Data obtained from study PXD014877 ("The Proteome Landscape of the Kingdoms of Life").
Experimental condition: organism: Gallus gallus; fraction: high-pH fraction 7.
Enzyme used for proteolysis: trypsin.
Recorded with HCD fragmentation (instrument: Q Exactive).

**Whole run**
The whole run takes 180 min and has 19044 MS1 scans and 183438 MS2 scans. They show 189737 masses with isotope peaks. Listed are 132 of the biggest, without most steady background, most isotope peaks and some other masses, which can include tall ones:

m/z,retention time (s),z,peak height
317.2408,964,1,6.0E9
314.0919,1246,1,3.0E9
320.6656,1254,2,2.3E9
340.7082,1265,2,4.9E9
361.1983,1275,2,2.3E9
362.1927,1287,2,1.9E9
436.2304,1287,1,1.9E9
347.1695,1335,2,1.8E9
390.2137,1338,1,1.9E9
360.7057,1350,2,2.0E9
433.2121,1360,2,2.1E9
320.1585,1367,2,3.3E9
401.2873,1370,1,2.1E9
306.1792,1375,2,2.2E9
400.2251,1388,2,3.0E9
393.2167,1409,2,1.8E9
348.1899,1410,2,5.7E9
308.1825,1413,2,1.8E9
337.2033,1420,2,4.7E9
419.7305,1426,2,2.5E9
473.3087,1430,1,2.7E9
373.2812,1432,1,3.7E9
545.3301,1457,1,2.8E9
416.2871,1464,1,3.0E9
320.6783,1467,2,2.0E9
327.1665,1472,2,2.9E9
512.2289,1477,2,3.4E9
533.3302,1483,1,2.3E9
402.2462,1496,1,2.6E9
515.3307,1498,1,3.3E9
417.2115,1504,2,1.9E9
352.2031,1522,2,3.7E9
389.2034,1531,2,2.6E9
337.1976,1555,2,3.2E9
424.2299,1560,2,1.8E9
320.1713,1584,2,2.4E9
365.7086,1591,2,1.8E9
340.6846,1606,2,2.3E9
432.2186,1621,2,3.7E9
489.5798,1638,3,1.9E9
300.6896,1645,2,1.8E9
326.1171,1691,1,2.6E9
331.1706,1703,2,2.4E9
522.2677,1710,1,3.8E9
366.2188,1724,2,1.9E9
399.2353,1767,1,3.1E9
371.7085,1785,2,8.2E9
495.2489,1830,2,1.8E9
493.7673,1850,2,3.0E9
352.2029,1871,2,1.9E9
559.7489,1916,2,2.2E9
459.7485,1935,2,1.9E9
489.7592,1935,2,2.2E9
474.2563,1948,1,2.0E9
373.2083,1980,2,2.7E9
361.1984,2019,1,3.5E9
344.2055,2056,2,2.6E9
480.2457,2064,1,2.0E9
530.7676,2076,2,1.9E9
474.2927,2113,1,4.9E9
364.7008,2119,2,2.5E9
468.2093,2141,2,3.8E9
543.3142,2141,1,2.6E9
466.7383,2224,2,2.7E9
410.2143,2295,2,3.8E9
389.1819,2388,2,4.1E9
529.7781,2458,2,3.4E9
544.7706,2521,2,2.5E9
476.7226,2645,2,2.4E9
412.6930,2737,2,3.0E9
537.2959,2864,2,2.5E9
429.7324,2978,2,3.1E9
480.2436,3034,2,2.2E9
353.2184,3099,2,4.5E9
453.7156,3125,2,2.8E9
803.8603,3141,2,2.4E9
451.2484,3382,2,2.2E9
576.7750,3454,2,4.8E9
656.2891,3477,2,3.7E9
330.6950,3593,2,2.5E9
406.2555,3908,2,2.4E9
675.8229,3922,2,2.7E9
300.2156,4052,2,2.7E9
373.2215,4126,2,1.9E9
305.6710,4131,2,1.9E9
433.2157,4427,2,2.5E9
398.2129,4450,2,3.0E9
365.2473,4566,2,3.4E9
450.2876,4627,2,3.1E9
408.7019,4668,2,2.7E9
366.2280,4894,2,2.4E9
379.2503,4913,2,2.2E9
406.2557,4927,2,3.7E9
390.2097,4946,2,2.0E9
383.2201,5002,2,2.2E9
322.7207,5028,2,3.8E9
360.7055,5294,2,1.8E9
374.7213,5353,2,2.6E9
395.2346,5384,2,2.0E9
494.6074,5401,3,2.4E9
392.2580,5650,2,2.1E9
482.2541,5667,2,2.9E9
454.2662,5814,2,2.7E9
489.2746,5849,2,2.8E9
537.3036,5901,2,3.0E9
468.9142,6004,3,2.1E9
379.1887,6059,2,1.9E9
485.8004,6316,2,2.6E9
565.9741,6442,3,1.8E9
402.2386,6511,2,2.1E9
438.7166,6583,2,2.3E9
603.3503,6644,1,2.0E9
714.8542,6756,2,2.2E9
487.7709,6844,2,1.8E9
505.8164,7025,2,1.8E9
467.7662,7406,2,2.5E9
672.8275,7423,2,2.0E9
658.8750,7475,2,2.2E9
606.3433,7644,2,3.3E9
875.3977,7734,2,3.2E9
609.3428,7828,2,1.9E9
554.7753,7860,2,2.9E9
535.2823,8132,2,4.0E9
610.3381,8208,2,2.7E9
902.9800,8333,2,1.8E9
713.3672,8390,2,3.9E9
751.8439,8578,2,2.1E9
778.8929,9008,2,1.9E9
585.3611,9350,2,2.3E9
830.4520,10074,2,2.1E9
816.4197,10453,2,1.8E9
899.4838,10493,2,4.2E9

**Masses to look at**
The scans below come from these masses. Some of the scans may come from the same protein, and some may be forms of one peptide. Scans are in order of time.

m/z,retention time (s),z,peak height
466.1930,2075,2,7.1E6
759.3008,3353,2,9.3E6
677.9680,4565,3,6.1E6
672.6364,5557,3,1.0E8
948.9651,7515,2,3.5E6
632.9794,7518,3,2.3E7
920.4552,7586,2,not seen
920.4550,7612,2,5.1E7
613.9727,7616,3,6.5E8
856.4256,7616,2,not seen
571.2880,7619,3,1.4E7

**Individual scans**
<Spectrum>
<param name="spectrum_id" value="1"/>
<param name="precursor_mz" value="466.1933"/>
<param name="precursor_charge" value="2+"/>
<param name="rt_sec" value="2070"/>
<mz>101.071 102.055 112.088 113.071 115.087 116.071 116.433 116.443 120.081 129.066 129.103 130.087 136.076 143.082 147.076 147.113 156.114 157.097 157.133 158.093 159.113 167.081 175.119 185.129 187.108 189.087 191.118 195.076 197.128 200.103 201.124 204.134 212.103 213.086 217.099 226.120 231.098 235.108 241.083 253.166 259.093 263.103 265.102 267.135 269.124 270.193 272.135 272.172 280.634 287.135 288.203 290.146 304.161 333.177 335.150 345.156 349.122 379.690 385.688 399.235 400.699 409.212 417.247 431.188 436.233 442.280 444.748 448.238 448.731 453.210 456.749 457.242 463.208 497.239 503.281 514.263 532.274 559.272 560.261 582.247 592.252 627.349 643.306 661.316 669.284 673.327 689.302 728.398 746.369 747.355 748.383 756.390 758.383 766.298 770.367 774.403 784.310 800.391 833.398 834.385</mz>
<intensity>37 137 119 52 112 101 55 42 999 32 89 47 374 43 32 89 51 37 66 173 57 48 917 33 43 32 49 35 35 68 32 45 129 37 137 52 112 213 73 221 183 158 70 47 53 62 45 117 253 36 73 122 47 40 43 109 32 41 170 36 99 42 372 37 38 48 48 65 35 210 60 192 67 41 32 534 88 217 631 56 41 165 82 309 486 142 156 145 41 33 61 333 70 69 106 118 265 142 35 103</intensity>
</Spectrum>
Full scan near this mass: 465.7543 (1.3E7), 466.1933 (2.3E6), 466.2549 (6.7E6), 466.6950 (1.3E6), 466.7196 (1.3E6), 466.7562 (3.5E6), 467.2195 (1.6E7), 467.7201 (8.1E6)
Labelled peaks:
175.119	y1+ +R
290.146	y2+ +D
453.210	y3+ +Y
582.247	y4+ +E
669.284	y5+ +S
784.310	y6+ +D
263.103	b2+ +FD
158.093	y1-NH3+
272.135	y2-H2O+
766.298	y6-H2O+
235.108	a2+
102.055	immonium E
112.088	immonium R-NH3
120.081	immonium F
136.076	immonium Y
Interpretation: FDSEYDR
Estimated confidence: secure
Protein: Matrin-3 (MATR3, A0A8V0XTL6)

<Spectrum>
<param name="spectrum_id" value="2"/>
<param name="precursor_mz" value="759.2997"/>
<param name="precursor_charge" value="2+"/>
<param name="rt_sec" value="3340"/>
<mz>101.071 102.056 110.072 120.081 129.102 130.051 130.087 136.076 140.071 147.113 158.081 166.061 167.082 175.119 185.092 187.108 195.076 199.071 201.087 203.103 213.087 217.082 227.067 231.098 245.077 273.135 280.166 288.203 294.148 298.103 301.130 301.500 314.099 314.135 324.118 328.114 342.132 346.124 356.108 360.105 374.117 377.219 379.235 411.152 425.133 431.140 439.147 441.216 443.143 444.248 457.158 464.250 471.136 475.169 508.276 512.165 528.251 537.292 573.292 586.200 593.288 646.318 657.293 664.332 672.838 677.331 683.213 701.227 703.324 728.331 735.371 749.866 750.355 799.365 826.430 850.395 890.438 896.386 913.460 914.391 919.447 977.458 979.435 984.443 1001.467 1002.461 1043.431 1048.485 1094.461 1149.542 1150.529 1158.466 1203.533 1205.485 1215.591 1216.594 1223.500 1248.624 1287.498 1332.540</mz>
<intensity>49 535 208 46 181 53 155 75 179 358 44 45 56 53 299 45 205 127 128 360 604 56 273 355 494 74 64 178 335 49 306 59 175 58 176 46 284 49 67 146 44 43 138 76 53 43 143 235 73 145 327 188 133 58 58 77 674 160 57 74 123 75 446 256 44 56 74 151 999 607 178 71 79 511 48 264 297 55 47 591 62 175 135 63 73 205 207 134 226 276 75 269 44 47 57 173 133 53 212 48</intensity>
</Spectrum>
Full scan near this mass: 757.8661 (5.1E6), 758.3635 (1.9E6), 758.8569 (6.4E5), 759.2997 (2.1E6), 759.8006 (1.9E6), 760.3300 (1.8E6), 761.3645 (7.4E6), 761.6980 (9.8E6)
Labelled peaks:
147.113	y1+ +K
294.148	y2+ +M[Oxidation]
441.216	y3+ +F
528.251	y4+ +S
657.293	y5+ +E
728.331	y6+ +A
799.365	y7+ +A
914.391	y8+ +D
1043.431	y9+ +E
1158.466	y10+ +D
1287.498	y11+ +E
231.098	b2+ +ET
475.169	b4+ +ED
129.102	y1-H2O+
130.087	y1-NH3+
377.219	y3-CH4SO+
464.250	y4-CH4SO+
664.332	y6-CH4SO+
735.371	y7-CH4SO+
850.395	y8-CH4SO+
896.386	y8-H2O+
979.435	y9-CH4SO+
1094.461	y10-CH4SO+
1223.500	y11-CH4SO+
213.087	b2-H2O+
342.132	b3-H2O+
457.158	b4-H2O+
586.200	b5-H2O+
701.227	b6-H2O+
102.056	a1+
203.103	a2+
199.071	int(ES-H2O)
201.087	int(AE)
217.082	int(ES)
227.067	int(ED-H2O)
245.077	int(ED)
328.114	int(TED-H2O)
346.124	int(TED)
356.108	int(EDE-H2O)
360.105	int(DED)
374.117	int(EDE)
431.140	int(DEDA)
120.081	immonium F
Interpretation: ETEDEDAAESFM[Oxidation]K
Estimated confidence: secure
Protein: Hsp90 co-chaperone Cdc37-like 1 (CDC37L1, F1NH83)

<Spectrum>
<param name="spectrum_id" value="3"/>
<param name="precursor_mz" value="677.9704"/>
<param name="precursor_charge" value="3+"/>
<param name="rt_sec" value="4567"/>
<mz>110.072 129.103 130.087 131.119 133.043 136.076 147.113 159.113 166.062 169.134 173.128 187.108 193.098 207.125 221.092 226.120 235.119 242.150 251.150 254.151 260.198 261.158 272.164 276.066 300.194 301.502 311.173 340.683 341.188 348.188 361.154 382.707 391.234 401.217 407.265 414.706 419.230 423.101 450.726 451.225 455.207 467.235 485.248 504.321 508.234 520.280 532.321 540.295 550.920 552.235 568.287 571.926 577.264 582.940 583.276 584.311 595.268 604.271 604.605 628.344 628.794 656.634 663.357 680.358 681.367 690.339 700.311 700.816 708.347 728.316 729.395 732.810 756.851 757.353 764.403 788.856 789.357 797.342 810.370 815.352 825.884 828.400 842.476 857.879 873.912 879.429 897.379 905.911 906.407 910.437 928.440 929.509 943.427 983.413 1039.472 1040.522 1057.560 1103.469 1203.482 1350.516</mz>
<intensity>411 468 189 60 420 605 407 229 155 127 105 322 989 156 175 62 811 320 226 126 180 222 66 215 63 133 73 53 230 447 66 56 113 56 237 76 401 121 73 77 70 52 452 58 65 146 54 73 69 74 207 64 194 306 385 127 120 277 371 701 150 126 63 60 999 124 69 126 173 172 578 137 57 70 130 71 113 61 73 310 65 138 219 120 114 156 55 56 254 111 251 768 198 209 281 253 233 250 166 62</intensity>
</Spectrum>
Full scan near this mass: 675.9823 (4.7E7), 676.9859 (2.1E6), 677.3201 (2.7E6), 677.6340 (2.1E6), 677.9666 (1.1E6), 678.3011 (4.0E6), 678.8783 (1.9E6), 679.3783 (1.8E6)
Labelled peaks:
147.113	y1+ +K
261.158	y2+ +N
348.188	y3+ +S
485.248	y4+ +H
584.311	y5+ +V
681.367	y6+ +P
341.188	y6++
828.400	y7+ +M[Oxidation]
414.706	y7++
943.427	y8+ +D
1103.469	y9+ +C[Carbamidomethyl]
552.235	y9++
788.856	y13++
571.926	y14+++ +H
905.911	y15++ +P
604.271	y15+++
221.092	b2+ +GY
455.207	b4+ +PH
568.287	b5+ +L
728.316	b6+ +C[Carbamidomethyl]
815.352	b7+ +S
928.440	b8+ +I
1203.482	b10+ +C[Carbamidomethyl]D
1350.516	b11+ +M[Oxidation]
129.103	y1-H2O+
130.087	y1-NH3+
467.235	y4-H2O+
663.357	y6-H2O+
764.403	y7-CH4SO+
382.707	y7-CH4SO++
879.429	y8-CH4SO+
756.851	y13-CH4SO++
873.912	y15-CH4SO++
897.379	y15-NH3++
797.342	b7-H2O+
910.437	b8-H2O+
193.098	a2+
540.295	a5+
361.154	int(LC[Carbamidomethyl]S)
423.101	int(C[Carbamidomethyl]DM[Oxidation])
508.234	int(PHLC[Carbamidomethyl])
595.268	int(PHLC[Carbamidomethyl]S)
708.347	int(PHLC[Carbamidomethyl]SI)
110.072	immonium H
133.043	immonium C(cam)
136.076	immonium Y
604.605	y15+++ iso1
757.353	y13-CH4SO++ iso1
789.357	y13++ iso1
906.407	y15++ iso1
Interpretation: GYPHLC[Carbamidomethyl]SIC[Carbamidomethyl]DM[Oxidation]PVHSNK via the M+1 peak
Estimated confidence: secure
Protein: Matrin-3 (MATR3, A0A8V0XTL6)

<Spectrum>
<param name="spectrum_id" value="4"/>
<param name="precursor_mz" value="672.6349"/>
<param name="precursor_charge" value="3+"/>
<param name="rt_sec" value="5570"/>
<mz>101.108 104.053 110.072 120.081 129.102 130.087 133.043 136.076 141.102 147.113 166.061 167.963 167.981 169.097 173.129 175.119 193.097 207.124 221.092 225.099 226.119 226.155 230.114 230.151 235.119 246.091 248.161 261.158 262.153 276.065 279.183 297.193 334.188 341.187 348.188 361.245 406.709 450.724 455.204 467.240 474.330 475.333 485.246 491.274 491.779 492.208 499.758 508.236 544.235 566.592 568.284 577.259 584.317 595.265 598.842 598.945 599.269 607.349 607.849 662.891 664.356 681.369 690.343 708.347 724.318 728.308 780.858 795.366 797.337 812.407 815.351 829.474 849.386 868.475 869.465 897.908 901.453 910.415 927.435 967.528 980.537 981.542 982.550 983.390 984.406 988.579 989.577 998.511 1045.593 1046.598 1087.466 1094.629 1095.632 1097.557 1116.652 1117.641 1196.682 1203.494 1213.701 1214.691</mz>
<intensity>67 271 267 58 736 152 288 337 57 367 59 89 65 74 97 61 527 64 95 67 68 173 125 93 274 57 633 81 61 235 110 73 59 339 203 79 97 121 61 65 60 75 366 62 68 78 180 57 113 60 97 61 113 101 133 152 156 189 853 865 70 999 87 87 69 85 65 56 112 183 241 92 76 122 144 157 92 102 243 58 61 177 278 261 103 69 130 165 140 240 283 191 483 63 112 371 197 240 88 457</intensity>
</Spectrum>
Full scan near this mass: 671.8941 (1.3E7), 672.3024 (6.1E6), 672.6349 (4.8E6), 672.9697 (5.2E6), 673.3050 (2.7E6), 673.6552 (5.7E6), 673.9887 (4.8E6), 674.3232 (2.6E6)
Labelled peaks:
147.113	y1+ +K
261.158	y2+ +N
348.188	y3+ +S
485.246	y4+ +H
584.317	y5+ +V
681.369	y6+ +P
341.187	y6++
812.407	y7+ +M
406.709	y7++
927.435	y8+ +D
1087.466	y9+ +C[Carbamidomethyl]
544.235	y9++
780.858	y13++
849.386	y14++ +H
566.592	y14+++
897.908	y15++ +P
598.945	y15+++
221.092	b2+ +GY
455.204	b4+ +PH
568.284	b5+ +L
815.351	b7+ +C[Carbamidomethyl]S
1203.494	b10+ +IC[Carbamidomethyl]D
129.102	y1-H2O+
130.087	y1-NH3+
467.240	y4-H2O+
797.337	b7-H2O+
193.097	a2+
334.188	int(PVH)
508.236	int(PHLC[Carbamidomethyl])
595.265	int(PHLC[Carbamidomethyl]S)
708.347	int(PHLC[Carbamidomethyl]SI)
101.108	immonium K
104.053	immonium M
110.072	immonium H
133.043	immonium C(cam)
136.076	immonium Y
Interpretation: GYPHLC[Carbamidomethyl]SIC[Carbamidomethyl]DMPVHSNK via the M+1 peak
Estimated confidence: secure
Protein: Matrin-3 (MATR3, A0A8V0XTL6)

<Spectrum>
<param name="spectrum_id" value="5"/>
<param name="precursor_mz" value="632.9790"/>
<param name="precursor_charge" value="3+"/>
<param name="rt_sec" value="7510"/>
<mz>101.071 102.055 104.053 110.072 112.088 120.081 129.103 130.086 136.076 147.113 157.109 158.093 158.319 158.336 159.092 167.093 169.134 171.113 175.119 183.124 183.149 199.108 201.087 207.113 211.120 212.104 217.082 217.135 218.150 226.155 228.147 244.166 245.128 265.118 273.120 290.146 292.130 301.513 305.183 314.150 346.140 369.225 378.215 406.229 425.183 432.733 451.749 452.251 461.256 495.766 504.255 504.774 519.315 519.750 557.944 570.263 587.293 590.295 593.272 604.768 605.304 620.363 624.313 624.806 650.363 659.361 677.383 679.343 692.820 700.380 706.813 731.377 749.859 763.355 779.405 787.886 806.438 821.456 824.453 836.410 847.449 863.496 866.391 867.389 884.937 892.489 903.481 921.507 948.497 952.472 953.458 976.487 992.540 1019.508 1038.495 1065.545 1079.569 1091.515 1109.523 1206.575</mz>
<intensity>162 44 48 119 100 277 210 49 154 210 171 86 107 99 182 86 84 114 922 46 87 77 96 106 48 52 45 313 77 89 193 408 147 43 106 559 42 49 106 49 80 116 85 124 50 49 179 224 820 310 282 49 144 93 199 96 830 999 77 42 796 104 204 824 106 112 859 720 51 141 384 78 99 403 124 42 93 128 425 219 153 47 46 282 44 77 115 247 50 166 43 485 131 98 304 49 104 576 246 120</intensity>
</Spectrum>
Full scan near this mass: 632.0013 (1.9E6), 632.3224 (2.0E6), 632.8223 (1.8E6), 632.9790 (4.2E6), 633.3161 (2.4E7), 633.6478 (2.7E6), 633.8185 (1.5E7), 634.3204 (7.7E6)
Labelled peaks:
147.113	y1+ +K
244.166	y2+ +P
378.215	y6++
451.749	y7++ +F
787.886	y13++
836.410	y14++ +P
557.944	y14+++
884.937	y15++ +P
590.295	y15+++
129.103	y1-H2O+
130.086	y1-NH3+
226.155	y2-H2O+
101.071	a2+
102.055	immonium E
110.072	immonium H
120.081	immonium F
Interpretation: GAPPNSNIEDFH[Carbamidomethyl]GFLPK
Estimated confidence: outside chance
Protein: Matrin-3 (MATR3, A0A8V0XTL6), if the peptide is right

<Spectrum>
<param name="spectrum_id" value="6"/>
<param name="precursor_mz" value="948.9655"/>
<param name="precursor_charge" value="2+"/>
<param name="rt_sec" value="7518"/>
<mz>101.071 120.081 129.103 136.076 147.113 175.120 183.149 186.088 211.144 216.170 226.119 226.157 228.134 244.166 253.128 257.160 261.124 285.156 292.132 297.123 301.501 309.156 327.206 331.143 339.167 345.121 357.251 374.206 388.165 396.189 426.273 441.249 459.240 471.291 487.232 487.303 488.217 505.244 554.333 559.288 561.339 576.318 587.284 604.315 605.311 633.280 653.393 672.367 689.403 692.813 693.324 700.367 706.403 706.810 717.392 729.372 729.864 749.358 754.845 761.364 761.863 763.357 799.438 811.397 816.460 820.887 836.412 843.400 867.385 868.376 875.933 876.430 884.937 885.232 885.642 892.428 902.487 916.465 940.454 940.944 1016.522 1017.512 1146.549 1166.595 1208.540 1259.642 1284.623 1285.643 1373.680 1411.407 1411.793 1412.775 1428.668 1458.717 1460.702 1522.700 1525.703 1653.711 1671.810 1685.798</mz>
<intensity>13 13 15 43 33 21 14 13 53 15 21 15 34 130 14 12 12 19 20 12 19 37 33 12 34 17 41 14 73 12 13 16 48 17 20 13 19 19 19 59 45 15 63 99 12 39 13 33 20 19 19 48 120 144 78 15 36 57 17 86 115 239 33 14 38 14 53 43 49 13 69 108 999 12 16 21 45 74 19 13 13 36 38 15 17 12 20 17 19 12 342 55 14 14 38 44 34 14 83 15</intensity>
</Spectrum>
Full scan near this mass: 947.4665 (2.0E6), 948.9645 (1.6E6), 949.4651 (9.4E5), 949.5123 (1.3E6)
Labelled peaks:
147.113	y1+ +K
244.166	y2+ +P
357.251	y3+ +L
561.339	y5+ +GF
902.487	y7+ +FH[Carbamidomethyl]
1017.512	y8+ +D
1146.549	y9+ +E
1259.642	y10+ +I
1373.680	y11+ +N
1460.702	y12+ +S
1671.810	y14+ +PN
836.412	y14++
884.937	y15++ +P
226.119	b3+ +GAP
129.103	y1-H2O+
226.157	y2-H2O+
875.933	y15-H2O++
876.430	y15-NH3++
101.071	a2+
940.454	precursor-NH3++
309.156	int(PPN)
396.189	int(PPNS)
120.081	immonium F
Interpretation: GAPPNSNIEDFH[Carbamidomethyl]GFLPK
Estimated confidence: favoured
Protein: Matrin-3 (MATR3, A0A8V0XTL6), if the peptide is right

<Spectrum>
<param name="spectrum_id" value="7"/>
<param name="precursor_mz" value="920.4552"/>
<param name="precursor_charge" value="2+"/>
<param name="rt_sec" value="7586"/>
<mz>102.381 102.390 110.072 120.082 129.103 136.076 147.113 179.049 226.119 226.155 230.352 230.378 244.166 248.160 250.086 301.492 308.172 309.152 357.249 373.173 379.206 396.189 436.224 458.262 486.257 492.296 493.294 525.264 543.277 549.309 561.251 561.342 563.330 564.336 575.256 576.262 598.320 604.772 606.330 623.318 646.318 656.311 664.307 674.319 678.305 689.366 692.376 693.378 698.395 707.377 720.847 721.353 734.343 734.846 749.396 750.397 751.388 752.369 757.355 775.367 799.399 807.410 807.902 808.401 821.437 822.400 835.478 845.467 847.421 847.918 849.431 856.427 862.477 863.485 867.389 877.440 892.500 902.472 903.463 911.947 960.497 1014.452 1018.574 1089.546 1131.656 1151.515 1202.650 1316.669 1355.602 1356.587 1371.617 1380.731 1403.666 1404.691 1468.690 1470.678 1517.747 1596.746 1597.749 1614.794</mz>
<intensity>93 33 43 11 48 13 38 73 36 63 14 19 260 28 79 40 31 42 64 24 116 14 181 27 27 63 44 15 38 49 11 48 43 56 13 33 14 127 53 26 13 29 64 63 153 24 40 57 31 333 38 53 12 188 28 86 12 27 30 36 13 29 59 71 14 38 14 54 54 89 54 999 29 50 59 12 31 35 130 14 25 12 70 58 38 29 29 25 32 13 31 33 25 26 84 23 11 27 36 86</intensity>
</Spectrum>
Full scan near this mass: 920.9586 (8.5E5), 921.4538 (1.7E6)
Labelled peaks:
147.113	y1+ +K
244.166	y2+ +P
357.249	y3+ +L
561.342	y5+ +GF
698.395	y6+ +H
845.467	y7+ +F
960.497	y8+ +D
1089.546	y9+ +E
1316.669	y11+ +NI
1517.747	y13+ +NS
1614.794	y14+ +P
807.902	y14++
856.427	y15++ +P
226.119	b3+ +GAP
1596.746	b15+
129.103	y1-H2O+
226.155	y2-H2O+
1597.749	y14-NH3+
799.399	y14-NH3++
847.421	y15-H2O++
847.918	y15-NH3++
734.343	b8-NH3+
911.947	precursor-NH3++
396.189	int(PPNS)
623.318	int(PPNSNI)
110.072	immonium H
120.082	immonium F
808.401	y14++ iso1
Interpretation: GAPPNSNIEDFHGFLPK
Estimated confidence: secure
Protein: Matrin-3 (MATR3, A0A8V0XTL6)

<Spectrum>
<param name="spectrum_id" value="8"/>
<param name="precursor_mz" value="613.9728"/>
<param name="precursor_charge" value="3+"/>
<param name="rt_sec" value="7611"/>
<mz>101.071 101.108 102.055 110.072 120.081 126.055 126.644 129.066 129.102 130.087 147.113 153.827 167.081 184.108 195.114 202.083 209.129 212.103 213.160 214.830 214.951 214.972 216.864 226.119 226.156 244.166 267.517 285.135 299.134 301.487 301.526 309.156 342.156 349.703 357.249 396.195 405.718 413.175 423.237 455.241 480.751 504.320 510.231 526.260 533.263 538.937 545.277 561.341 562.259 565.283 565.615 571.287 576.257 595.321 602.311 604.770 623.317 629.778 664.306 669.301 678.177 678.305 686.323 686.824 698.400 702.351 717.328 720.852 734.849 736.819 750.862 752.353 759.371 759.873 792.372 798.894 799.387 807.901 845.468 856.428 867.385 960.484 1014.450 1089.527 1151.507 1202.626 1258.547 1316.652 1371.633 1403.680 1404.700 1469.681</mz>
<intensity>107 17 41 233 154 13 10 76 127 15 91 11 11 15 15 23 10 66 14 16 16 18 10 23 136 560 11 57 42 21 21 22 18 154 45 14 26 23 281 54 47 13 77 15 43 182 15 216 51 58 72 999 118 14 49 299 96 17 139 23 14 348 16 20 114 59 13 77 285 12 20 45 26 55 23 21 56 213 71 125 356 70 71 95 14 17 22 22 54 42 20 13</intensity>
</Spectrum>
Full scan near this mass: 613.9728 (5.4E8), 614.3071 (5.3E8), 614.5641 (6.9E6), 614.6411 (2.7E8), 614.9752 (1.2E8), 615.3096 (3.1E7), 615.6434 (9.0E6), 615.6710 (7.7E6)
Same neutral mass as scan 7, in a different charge state and at about the same time. Recurring here: scan 7's y5+, y6+, y7+, y8+, y9+, y11+, y14++ and y15++.
Labelled peaks:
147.113	y1+ +K
244.166	y2+ +P
357.249	y3+ +L
504.320	y4+ +F
561.341	y5+ +G
698.400	y6+ +H
349.703	y6++
845.468	y7+ +F
423.237	y7++
960.484	y8+ +D
480.751	y8++
1089.527	y9+ +E
545.277	y9++
1202.626	y10+ +I
1316.652	y11+ +N
1403.680	y12+ +S
702.351	y12++
759.371	y13++ +N
807.901	y14++ +P
538.937	y14+++
856.428	y15++ +P
571.287	y15+++
129.066	b2+ +GA
226.119	b3+ +P
129.102	y1-H2O+
130.087	y1-NH3+
226.156	y2-H2O+
750.862	y13-NH3++
798.894	y14-H2O++
799.387	y14-NH3++
101.071	a2+
299.134	int(PNS)
309.156	int(PPN)
342.156	int(FHG)
413.175	int(PNSN)
455.241	int(HGFL)
510.231	int(PPNSN)
526.260	int(PNSNI)
623.317	int(PPNSNI)
101.108	immonium K
102.055	immonium E
110.072	immonium H
120.081	immonium F
Interpretation: GAPPNSNIEDFHGFLPK
Estimated confidence: secure
Protein: Matrin-3 (MATR3, A0A8V0XTL6)

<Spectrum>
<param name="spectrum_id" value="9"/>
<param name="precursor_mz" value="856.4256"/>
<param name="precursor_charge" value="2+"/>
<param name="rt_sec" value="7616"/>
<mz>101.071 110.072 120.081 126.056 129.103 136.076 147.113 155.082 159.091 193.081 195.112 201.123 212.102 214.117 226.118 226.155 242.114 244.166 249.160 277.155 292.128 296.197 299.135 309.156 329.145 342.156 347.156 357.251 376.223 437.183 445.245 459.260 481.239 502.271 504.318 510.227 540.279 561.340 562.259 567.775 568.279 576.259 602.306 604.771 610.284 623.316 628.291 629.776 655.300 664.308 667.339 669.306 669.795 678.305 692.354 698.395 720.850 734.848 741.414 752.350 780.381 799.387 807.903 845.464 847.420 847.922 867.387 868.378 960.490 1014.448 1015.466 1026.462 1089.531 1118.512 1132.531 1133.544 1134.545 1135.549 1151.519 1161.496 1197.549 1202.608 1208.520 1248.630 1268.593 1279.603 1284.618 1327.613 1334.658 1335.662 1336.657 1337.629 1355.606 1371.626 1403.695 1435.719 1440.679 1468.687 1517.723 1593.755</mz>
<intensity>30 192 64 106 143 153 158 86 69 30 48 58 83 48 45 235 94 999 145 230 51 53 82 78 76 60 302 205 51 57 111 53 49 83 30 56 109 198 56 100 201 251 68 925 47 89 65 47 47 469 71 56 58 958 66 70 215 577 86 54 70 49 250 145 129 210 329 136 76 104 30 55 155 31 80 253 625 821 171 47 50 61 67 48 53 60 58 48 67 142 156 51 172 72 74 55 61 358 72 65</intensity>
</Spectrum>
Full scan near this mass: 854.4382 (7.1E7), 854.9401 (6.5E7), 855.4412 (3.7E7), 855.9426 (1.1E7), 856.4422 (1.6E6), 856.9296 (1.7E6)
Relative to scan 7, the neutral mass is about 128.06 Da lighter. Recurring here: scan 7's y3+, y5+, y6+, y7+, y8+, y9+, y13+ and y14++. Shifted by that mass: that scan's b15+ to 1468.687 (b13+ here).
Labelled peaks:
147.113	y1+ +K
244.166	y2+ +P
357.251	y3+ +L
504.318	y4+ +F
561.340	y5+ +G
698.395	y6+ +H
845.464	y7+ +F
960.490	y8+ +D
1089.531	y9+ +E
1202.608	y10+ +I
1403.695	y12+ +SN
1517.723	y13+ +N
807.903	y14++ +P
195.112	b2+ +PP
309.156	b3+ +N
510.227	b5+ +SN
623.316	b6+ +I
752.350	b7+ +E
867.387	b8+ +D
1014.448	b9+ +F
1151.519	b10+ +H
576.259	b10++
1208.520	b11+ +G
604.771	b11++
1355.606	b12+ +F
678.305	b12++
1468.687	b13+ +L
734.848	b13++
129.103	y1-H2O+
226.155	y2-H2O+
799.387	y14-NH3++
292.128	b3-NH3+
669.306	b12-H2O++
669.795	b12-NH3++
1327.613	a12+
847.420	precursor-H2O++
847.922	precursor-NH3++
212.102	int(PN)
299.135	int(PNS)
342.156	int(FHG)
655.300	int(PNSNIE)
110.072	immonium H
120.081	immonium F
Interpretation: PPNSNIEDFHGFLPK
Estimated confidence: secure
Protein: Matrin-3 (MATR3, A0A8V0XTL6)

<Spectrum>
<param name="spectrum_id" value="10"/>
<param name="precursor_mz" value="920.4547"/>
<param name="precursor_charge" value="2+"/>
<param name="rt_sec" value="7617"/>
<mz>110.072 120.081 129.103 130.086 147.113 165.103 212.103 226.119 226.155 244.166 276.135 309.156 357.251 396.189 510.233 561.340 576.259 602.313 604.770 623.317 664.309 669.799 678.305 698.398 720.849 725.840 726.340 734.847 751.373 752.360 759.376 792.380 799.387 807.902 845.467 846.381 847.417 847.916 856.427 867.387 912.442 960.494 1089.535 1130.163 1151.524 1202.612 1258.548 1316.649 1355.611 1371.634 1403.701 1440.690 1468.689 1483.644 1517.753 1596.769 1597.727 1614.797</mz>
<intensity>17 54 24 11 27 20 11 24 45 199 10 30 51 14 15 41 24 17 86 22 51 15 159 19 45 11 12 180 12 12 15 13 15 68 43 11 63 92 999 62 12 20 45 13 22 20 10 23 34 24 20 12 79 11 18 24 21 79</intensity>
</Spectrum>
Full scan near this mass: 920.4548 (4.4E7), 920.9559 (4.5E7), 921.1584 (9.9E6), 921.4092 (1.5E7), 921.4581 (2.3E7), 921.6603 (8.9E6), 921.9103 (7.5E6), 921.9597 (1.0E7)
Same precursor as scan 7. Recurring here: scan 7's y7+, y8+, y9+, y11+, y13+, y14+, y14++ and y15++.
Labelled peaks:
147.113	y1+ +K
244.166	y2+ +P
357.251	y3+ +L
561.340	y5+ +GF
698.398	y6+ +H
845.467	y7+ +F
960.494	y8+ +D
1089.535	y9+ +E
1202.612	y10+ +I
1316.649	y11+ +N
1403.701	y12+ +S
1517.753	y13+ +N
759.376	y13++
1614.797	y14+ +P
807.902	y14++
856.427	y15++ +P
226.119	b3+ +GAP
751.373	b8+
1483.644	b14+
1596.769	b15+ +L
129.103	y1-H2O+
130.086	y1-NH3+
226.155	y2-H2O+
799.387	y14-NH3++
847.916	y15-NH3++
212.103	int(PN)
309.156	int(PPN)
396.189	int(PPNS)
510.233	int(PPNSN)
623.317	int(PPNSNI)
110.072	immonium H
120.081	immonium F
Interpretation: GAPPNSNIEDFHGFLPK
Estimated confidence: secure
Protein: Matrin-3 (MATR3, A0A8V0XTL6)

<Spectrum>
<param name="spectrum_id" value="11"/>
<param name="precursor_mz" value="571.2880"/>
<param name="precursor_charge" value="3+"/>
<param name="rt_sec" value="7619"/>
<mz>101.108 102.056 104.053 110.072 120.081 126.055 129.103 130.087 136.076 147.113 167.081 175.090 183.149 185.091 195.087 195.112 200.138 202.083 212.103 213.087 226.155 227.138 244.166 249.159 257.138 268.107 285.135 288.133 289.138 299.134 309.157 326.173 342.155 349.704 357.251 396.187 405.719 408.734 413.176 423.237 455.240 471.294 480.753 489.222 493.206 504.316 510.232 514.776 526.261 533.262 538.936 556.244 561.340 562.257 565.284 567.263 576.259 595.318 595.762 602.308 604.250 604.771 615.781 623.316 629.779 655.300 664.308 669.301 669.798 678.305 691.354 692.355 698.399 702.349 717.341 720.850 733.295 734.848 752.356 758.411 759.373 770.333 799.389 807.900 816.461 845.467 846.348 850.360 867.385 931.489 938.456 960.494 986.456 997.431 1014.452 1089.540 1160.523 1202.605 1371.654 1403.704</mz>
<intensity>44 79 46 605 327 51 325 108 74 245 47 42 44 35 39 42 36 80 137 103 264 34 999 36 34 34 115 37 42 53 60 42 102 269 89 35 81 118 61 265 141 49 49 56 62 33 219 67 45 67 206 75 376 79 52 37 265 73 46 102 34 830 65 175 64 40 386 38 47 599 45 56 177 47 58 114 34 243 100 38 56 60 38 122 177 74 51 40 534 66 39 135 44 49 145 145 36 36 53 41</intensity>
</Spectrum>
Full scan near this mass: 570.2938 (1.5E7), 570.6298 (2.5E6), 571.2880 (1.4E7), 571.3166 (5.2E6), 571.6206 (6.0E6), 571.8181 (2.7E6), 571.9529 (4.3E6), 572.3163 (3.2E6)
The same neutral mass as scan 9, at another charge and at about the same time. Recurring here: that scan's y4+, y5+, y6+, y7+, y8+, y9+, y12+ and y14++.
Labelled peaks:
147.113	y1+ +K
244.166	y2+ +P
357.251	y3+ +L
504.316	y4+ +F
561.340	y5+ +G
698.399	y6+ +H
349.704	y6++
845.467	y7+ +F
423.237	y7++
960.494	y8+ +D
480.753	y8++
1089.540	y9+ +E
1403.704	y12+ +SNI
702.349	y12++
759.373	y13++ +N
807.900	y14++ +P
538.936	y14+++
195.112	b2+ +PP
309.157	b3+ +N
396.187	b4+ +S
510.232	b5+ +N
623.316	b6+ +I
752.356	b7+ +E
867.385	b8+ +D
1014.452	b9+ +F
576.259	b10++ +H
604.771	b11++ +G
678.305	b12++ +F
734.848	b13++ +L
129.103	y1-H2O+
130.087	y1-NH3+
226.155	y2-H2O+
227.138	y2-NH3+
799.389	y14-NH3++
493.206	b5-NH3+
850.360	b8-NH3+
997.431	b9-NH3+
595.762	b11-H2O++
669.301	b12-H2O++
669.798	b12-NH3++
595.318	a6+
986.456	a9+
565.284	precursor-H2O+++
195.087	int(HG)
202.083	int(NS)
212.103	int(PN)
257.138	int(FH-CO)
285.135	int(FH)
299.134	int(PNS)
342.155	int(FHG)
413.176	int(PNSN)
455.240	int(HGFL)
489.222	int(FHGF)
526.261	int(PNSNI)
101.108	immonium K
102.056	immonium E
110.072	immonium H
120.081	immonium F
Interpretation: PPNSNIEDFHGFLPK
Estimated confidence: secure
Protein: Matrin-3 (MATR3, A0A8V0XTL6)

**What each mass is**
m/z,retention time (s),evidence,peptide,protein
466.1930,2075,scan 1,FDSEYDR,MATR3
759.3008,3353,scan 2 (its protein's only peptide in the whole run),ETEDEDAAESFM[Oxidation]K,CDC37L1 (rests on one peptide)
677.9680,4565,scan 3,GYPHLC[Carbamidomethyl]SIC[Carbamidomethyl]DM[Oxidation]PVHSNK via the M+1 peak,MATR3
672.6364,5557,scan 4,GYPHLC[Carbamidomethyl]SIC[Carbamidomethyl]DMPVHSNK via the M+1 peak,MATR3
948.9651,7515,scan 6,GAPPNSNIEDFH[Carbamidomethyl]GFLPK (uncertain),"MATR3, if the peptide is right"
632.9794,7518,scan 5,GAPPNSNIEDFH[Carbamidomethyl]GFLPK (only a guess),"MATR3, if the peptide is right"
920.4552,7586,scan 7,GAPPNSNIEDFHGFLPK,MATR3
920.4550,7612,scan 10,GAPPNSNIEDFHGFLPK,MATR3
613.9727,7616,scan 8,GAPPNSNIEDFHGFLPK,MATR3
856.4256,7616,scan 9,PPNSNIEDFHGFLPK,MATR3
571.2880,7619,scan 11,PPNSNIEDFHGFLPK,MATR3

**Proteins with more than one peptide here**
- Scans 1, 3, 4, 7, 8, 9, 10 and 11: 4 peptides of Matrin-3 (MATR3, A0A8V0XTL6). These scans cover residues 241-247 and 264-297 of its 902 residues. Scans 5 and 6 may belong here too.